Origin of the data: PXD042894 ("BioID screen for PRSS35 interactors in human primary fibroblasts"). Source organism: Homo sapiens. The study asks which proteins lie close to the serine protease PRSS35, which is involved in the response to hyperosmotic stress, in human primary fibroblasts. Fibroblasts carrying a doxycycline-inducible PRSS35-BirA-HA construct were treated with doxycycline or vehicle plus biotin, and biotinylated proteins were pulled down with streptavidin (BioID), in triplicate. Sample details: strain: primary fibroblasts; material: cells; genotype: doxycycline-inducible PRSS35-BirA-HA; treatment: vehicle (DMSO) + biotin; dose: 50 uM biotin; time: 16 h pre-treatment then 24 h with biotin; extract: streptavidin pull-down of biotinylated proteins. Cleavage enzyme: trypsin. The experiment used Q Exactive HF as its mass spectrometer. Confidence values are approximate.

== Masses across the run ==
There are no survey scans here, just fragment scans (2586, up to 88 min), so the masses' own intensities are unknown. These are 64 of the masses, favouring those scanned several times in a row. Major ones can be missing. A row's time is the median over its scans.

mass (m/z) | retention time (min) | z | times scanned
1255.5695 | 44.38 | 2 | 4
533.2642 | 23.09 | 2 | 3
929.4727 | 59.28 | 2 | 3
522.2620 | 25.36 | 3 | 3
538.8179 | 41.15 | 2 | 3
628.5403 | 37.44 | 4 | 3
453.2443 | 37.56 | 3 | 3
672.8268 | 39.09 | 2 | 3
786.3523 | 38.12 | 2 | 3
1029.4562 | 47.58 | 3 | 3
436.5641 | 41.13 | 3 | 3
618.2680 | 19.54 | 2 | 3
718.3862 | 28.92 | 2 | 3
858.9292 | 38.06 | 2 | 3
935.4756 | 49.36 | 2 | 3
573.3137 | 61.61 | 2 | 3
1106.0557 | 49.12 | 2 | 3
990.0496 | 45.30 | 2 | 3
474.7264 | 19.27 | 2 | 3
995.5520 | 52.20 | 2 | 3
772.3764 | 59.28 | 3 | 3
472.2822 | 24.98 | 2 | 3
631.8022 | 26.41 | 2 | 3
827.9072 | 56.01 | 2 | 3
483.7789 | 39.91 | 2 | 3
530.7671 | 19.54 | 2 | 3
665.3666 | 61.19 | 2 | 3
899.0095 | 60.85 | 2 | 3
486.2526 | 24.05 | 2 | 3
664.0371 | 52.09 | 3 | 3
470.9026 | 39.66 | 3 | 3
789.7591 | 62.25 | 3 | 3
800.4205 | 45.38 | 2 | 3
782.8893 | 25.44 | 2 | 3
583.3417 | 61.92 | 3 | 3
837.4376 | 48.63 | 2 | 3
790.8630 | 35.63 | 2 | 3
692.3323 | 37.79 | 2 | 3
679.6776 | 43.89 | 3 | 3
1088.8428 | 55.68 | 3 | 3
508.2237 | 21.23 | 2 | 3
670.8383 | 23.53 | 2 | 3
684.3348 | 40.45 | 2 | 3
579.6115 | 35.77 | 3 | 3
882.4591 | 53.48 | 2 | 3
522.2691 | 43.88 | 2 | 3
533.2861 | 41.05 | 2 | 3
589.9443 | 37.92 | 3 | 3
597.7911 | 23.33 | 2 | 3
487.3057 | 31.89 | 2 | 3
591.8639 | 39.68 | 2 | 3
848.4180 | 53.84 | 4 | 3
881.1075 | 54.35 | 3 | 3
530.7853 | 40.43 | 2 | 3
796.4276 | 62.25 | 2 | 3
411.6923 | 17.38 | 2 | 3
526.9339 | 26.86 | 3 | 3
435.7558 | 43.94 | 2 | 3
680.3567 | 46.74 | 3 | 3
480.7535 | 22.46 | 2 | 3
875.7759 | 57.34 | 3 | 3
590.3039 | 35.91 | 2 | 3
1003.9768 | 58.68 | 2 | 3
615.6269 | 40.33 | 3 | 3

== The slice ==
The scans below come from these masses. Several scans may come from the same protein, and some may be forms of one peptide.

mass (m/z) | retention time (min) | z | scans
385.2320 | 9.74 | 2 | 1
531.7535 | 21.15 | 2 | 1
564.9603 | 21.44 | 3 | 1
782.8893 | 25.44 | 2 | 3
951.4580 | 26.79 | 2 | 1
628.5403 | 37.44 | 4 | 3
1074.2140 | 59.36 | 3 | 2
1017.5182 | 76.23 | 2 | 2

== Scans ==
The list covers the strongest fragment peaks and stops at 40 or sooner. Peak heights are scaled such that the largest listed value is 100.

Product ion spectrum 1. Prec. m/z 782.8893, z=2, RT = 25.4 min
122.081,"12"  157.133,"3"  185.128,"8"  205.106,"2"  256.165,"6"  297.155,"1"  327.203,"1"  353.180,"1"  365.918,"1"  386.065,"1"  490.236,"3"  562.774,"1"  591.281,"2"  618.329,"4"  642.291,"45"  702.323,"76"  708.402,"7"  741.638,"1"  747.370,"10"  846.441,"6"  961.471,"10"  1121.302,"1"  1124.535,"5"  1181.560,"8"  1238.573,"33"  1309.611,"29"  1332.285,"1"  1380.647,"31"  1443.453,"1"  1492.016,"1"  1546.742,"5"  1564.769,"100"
Top hit: ALAAGGYDVEKNNSR (very high)
Assignments:
m/z 157.133: a(2)
m/z 185.128: b(2)
m/z 256.165: b(3)
m/z 327.203: b(4)
m/z 490.236: y(4)
m/z 562.774: y(9) 2+
m/z 591.281: y(10) 2+
m/z 618.329: y(5)
m/z 747.370: y(6)
m/z 846.441: y(7)
m/z 961.471: y(8)
m/z 1124.535: y(9)
m/z 1181.560: y(10)
m/z 1238.573: y(11)
m/z 1309.611: y(12)
m/z 1380.647: y(13)
m/z 1564.769: parent

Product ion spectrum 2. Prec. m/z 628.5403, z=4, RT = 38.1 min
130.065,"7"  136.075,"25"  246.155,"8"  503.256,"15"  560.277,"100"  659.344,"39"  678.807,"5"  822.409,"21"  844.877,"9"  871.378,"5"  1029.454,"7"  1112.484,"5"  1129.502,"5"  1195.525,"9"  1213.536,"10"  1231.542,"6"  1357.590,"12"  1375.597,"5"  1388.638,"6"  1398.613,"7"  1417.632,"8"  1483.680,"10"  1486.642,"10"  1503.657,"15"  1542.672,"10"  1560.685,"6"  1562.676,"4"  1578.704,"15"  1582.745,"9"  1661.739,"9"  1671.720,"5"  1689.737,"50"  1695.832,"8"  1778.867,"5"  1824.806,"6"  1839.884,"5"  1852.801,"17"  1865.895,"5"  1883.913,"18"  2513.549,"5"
Top hit: N(deam)NYRNAHSATTWSGQYVGGAEAR (low); alternatively NN(deam)YRNAHSATTWSGQYVGGAEAR (very low); alternatively NNYRN(deam)AHSATTWSGQYVGGAEAR (very low)
Too few site-determining ions to place the modification firmly.
Assignments under the best match:
m/z 136.075: imm Y
m/z 246.155: y(2)
m/z 503.256: y(5)
m/z 560.277: y(6)
m/z 659.344: y(7)
m/z 822.409: y(8)
m/z 871.378: b(7)
m/z 1029.454: b(9)
m/z 1112.484: b(10)-H2O
m/z 1213.536: b(11)-H2O
m/z 1231.542: b(11)
m/z 1417.632: b(12)
m/z 1486.642: b(13)-H2O
m/z 1661.739: a(15)
m/z 1671.720: b(15)-H2O
m/z 1689.737: b(15)
m/z 1824.806: a(16)
m/z 1852.801: b(16)

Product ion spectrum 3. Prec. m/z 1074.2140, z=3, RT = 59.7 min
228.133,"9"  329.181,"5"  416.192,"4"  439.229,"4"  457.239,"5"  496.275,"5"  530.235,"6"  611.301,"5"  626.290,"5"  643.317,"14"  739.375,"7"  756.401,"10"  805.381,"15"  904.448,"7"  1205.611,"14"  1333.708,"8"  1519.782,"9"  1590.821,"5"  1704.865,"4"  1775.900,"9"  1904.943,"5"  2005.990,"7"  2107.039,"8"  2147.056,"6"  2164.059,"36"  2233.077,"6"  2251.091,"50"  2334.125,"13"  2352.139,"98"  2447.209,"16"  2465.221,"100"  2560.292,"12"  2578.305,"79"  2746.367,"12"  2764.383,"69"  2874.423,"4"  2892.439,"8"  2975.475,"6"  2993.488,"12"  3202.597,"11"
Top hit: INTQWLLTSGTTEANAWKSTLVGHDTFTK (very high)
Assignments:
m/z 228.133: b(2)
m/z 329.181: b(3)
m/z 416.192: int TQW
m/z 439.229: b(4)-H2O
m/z 457.239: b(4)
m/z 496.275: y(4)
m/z 530.235: int NTQW
m/z 611.301: y(5)
m/z 626.290: b(5)-NH3
m/z 643.317: b(5)
m/z 739.375: b(6)-NH3
m/z 756.401: b(6)
m/z 805.381: y(7)
m/z 904.448: y(8)
m/z 1205.611: y(11)
m/z 1333.708: y(12)
m/z 1519.782: y(13)
m/z 1590.821: y(14)
m/z 1704.865: y(15)
m/z 1775.900: y(16)
m/z 1904.943: y(17)
m/z 2005.990: y(18)
m/z 2107.039: y(19)
m/z 2164.059: y(20)
m/z 2233.077: y(21)-H2O
m/z 2251.091: y(21)
m/z 2334.125: y(22)-H2O
m/z 2352.139: y(22)
m/z 2447.209: y(23)-H2O
m/z 2465.221: y(23)
m/z 2560.292: y(24)-H2O
m/z 2578.305: y(24)
m/z 2746.367: y(25)-H2O
m/z 2764.383: y(25)
m/z 2874.423: y(26)-H2O
m/z 2892.439: y(26)
m/z 2975.475: y(27)-H2O
m/z 2993.488: y(27)

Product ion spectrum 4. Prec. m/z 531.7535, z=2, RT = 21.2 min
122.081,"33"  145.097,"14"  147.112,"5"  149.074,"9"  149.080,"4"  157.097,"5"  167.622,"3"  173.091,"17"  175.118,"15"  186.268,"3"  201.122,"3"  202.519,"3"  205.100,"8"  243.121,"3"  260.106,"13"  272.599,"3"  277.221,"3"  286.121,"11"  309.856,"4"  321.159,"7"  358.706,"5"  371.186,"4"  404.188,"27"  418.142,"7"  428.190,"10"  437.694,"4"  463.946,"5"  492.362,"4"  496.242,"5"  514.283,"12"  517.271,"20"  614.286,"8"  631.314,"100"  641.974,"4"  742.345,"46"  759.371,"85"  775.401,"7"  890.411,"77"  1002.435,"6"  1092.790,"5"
Top hit: ATMQNLNDR (very high)
Assignments:
m/z 145.097: a(2)
m/z 173.091: b(2)
m/z 175.118: y(1)
m/z 260.106: int MQ
m/z 286.121: b(3)-H2O
m/z 371.186: y(6)-H2O 2+
m/z 404.188: y(3)
m/z 517.271: y(4)
m/z 614.286: y(5)-NH3
m/z 631.314: y(5)
m/z 742.345: y(6)-NH3
m/z 759.371: y(6)
m/z 890.411: y(7)

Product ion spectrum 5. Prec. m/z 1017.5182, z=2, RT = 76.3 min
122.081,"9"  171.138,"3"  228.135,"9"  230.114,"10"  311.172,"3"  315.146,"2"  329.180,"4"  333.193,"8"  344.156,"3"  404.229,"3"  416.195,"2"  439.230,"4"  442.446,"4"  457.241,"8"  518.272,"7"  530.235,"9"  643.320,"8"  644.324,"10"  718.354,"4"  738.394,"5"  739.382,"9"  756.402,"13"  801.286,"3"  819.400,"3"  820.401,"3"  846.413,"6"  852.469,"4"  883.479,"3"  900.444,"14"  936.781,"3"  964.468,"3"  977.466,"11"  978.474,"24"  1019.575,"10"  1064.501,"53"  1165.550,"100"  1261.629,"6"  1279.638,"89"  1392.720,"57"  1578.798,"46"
Relative to scan 3, this peptide measures about 1186.60 Da lighter. Shared peaks include scan 3's b(2), b(3), b(4), b(5) and b(6). Moved by the same mass: that scan's y(13) to 333.193 (y(2) here), y(14) to 404.229 (y(3) here), y(15) to 518.272 (y(4) here), y(17) to 718.354 (y(6) here), y(18) to 819.400 (y(7) here).
Top hit: INTQWLLTSGTTEANAWK (very high)
Assignments:
m/z 228.135: b(2)
m/z 230.114: int TQ
m/z 311.172: b(3)-H2O
m/z 315.146: int QW
m/z 329.180: b(3)
m/z 333.193: y(2)
m/z 344.156: int NTQ
m/z 404.229: y(3)
m/z 416.195: int TQW
m/z 439.230: b(4)-H2O
m/z 457.241: b(4)
m/z 518.272: y(4)
m/z 530.235: int NTQW
m/z 643.320: b(5)
m/z 718.354: y(6)
m/z 738.394: b(6)-H2O
m/z 739.382: b(6)-NH3
m/z 756.402: b(6)
m/z 819.400: y(7)
m/z 852.469: b(7)-NH3
m/z 977.466: y(9)
m/z 1064.501: y(10)
m/z 1165.550: y(11)

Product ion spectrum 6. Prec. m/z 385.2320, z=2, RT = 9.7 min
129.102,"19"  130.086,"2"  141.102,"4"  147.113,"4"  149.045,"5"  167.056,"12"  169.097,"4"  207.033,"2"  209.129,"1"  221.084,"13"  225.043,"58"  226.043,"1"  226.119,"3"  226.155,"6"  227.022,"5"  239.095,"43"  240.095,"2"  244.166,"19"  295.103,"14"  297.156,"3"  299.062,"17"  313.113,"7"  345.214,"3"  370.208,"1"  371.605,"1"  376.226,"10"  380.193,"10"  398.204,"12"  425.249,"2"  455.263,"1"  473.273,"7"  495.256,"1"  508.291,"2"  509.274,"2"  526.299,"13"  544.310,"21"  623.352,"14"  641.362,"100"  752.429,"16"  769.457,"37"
Top hit: KPAGATPK (very high)
Assignments:
m/z 129.102: y(1)-H2O
m/z 130.086: y(1)-NH3
m/z 147.113: y(1)
m/z 169.097: b(4)-NH3 2+
m/z 209.129: b(2)-NH3
m/z 226.119: int PAG
m/z 226.155: b(2)
m/z 244.166: y(2)
m/z 297.156: int PAGA
m/z 345.214: y(3)
m/z 376.226: parent-H2O 2+
m/z 398.204: int PAGAT
m/z 425.249: b(5)
m/z 455.263: y(5)-H2O
m/z 473.273: y(5)
m/z 495.256: int PAGATP
m/z 508.291: b(6)-H2O
m/z 509.274: b(6)-NH3
m/z 526.299: b(6)
m/z 544.310: y(6)
m/z 623.352: b(7)
m/z 641.362: y(7)
m/z 769.457: parent

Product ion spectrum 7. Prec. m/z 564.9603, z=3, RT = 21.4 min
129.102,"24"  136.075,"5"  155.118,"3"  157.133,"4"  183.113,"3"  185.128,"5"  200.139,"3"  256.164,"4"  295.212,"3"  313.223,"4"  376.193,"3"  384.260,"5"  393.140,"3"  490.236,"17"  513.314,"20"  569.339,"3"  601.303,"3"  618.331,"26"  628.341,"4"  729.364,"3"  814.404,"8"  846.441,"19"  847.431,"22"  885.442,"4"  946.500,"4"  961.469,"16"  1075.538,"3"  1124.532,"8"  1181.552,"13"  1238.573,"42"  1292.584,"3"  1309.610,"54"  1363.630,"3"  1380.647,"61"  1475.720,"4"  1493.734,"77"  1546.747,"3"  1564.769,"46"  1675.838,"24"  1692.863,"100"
Relative to scan 1, the neutral mass is about 128.10 Da heavier. Recurring here: scan 1's y(5), y(7), y(8), y(9), y(10), y(11), y(12) and y(13). Shifted by that mass: that scan's b(2) to 313.223 (b(3) here), b(3) to 384.260 (b(4) here).
Top hit: KALAAGGYDVEKNNSR (very high)
Assignments:
m/z 136.075: imm Y
m/z 157.133: int AL-CO
m/z 183.113: b(2)-NH3
m/z 185.128: int AL
m/z 200.139: b(2)
m/z 256.164: int ALA
m/z 295.212: b(3)-H2O
m/z 313.223: b(3)
m/z 376.193: y(3)
m/z 384.260: b(4)
m/z 393.140: int GGYD
m/z 490.236: y(4)
m/z 569.339: b(7)
m/z 601.303: y(5)-NH3
m/z 618.331: y(5)
m/z 729.364: y(6)-H2O
m/z 846.441: y(7)
m/z 847.431: b(9)
m/z 946.500: b(10)
m/z 961.469: y(8)
m/z 1075.538: b(11)
m/z 1124.532: y(9)
m/z 1181.552: y(10)
m/z 1238.573: y(11)
m/z 1292.584: y(12)-NH3
m/z 1309.610: y(12)
m/z 1363.630: y(13)-NH3
m/z 1380.647: y(13)
m/z 1475.720: y(14)-H2O
m/z 1493.734: y(14)
m/z 1546.747: y(15)-H2O
m/z 1564.769: y(15)
m/z 1692.863: parent

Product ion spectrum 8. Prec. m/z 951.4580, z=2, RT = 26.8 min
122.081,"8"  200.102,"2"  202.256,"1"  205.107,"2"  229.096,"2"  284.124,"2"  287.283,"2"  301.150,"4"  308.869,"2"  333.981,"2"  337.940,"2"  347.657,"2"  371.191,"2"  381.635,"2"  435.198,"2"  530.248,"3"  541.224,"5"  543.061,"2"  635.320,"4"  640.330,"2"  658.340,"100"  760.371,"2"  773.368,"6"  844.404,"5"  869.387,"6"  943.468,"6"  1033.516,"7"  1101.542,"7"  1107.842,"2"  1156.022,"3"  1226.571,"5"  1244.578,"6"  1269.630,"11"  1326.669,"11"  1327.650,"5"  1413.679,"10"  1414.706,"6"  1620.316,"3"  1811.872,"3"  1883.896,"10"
Top hit: QATSTSGPASAVADPPSTEK (very high)
Assignments:
m/z 200.102: b(2)
m/z 284.124: b(3)-NH3
m/z 301.150: b(3)
m/z 635.320: y(13) 2+
m/z 640.330: y(6)-H2O
m/z 658.340: y(6)
m/z 773.368: y(7)
m/z 844.404: y(8)
m/z 943.468: y(9)
m/z 1101.542: y(11)
m/z 1226.571: b(14)-H2O
m/z 1244.578: b(14)
m/z 1269.630: y(13)
m/z 1413.679: y(15)

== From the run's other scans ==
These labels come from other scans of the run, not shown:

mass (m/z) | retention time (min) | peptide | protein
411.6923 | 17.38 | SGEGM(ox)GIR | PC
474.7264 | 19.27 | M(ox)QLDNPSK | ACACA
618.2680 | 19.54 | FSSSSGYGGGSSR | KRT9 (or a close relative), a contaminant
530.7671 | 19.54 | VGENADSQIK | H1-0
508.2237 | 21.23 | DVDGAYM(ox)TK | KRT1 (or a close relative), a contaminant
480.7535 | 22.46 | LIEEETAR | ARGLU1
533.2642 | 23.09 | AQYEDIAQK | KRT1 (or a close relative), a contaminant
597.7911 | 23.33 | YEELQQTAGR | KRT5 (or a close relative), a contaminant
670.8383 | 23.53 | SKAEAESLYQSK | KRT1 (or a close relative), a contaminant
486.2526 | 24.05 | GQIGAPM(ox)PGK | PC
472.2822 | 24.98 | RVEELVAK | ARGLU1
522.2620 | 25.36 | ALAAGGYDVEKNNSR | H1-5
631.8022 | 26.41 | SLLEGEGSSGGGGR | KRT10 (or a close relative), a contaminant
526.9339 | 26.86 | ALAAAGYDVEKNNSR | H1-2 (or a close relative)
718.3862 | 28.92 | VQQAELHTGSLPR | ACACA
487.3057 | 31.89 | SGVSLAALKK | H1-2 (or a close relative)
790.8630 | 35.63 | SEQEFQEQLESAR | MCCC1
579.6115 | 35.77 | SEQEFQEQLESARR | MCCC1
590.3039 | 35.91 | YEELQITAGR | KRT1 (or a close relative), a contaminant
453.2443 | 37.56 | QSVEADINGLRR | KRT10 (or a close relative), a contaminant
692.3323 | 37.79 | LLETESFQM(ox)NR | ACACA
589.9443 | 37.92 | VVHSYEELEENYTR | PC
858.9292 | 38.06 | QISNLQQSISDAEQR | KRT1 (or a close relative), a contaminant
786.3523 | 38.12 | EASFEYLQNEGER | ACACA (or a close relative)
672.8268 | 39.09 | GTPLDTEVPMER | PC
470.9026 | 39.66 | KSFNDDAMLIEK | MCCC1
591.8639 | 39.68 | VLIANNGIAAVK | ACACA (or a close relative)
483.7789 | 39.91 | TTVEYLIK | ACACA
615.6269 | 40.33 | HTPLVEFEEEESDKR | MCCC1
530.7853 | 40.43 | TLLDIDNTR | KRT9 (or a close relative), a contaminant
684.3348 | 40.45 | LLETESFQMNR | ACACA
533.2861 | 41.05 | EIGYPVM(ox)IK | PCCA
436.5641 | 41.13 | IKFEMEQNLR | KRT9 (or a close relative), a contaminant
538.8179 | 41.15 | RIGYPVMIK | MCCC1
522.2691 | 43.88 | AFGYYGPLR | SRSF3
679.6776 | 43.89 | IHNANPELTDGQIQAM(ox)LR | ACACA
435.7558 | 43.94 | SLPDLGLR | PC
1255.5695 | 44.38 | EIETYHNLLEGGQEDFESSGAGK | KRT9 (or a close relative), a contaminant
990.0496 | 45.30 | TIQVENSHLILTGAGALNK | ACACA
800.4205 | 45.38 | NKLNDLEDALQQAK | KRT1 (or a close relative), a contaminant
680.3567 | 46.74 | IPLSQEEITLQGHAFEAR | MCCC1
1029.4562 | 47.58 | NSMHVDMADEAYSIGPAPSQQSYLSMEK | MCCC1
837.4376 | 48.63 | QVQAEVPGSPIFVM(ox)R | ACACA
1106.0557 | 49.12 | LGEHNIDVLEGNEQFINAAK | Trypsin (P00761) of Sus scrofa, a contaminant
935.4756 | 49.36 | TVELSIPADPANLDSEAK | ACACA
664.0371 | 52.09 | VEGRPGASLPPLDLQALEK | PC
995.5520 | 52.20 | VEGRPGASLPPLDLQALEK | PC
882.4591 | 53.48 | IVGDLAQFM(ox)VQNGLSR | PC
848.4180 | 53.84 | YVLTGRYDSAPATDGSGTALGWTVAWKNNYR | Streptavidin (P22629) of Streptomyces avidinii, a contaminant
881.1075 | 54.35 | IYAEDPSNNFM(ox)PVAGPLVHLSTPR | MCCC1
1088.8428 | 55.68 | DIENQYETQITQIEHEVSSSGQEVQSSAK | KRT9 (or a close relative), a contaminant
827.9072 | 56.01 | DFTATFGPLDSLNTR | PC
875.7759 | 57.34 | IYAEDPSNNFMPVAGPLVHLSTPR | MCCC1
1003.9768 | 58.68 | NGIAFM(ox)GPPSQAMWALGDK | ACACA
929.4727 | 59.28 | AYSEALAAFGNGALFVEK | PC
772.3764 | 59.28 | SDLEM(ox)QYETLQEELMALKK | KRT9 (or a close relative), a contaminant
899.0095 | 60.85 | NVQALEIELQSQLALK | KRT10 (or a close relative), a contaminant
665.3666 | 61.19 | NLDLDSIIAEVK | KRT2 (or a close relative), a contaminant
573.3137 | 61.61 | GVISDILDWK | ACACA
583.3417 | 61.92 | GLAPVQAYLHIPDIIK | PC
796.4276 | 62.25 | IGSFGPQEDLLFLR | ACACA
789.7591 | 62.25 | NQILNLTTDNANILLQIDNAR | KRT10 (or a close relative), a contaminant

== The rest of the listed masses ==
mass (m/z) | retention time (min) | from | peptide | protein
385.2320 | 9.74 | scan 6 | KPAGATPK | H1-5
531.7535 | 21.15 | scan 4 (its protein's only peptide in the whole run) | ATMQNLNDR | KRT17 (or a close relative), a contaminant (rests on one peptide)
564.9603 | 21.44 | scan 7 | KALAAGGYDVEKNNSR | H1-5
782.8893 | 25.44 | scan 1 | ALAAGGYDVEKNNSR | H1-5
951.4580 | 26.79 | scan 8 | QATSTSGPASAVADPPSTEK | RSRC1
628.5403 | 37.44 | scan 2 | N(deam)NYRNAHSATTWSGQYVGGAEAR (site uncertain) | Streptavidin (P22629) of Streptomyces avidinii, a contaminant
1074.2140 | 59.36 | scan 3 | INTQWLLTSGTTEANAWKSTLVGHDTFTK | Streptavidin (P22629) of Streptomyces avidinii, a contaminant
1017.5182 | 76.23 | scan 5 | INTQWLLTSGTTEANAWK | Streptavidin (P22629) of Streptomyces avidinii, a contaminant

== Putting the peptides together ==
- Scans 1, 6 and 7: 3 peptides of Histone H1.5 (H1-5, P16401). These scans cover residues 67-82 and 133-140 of its 226 residues.
- Scans 2, 3 and 5: 3 peptides of Streptavidin (P22629, Streptomyces avidinii), a common contaminant. These scans cover residues 105-156 of its 183 residues.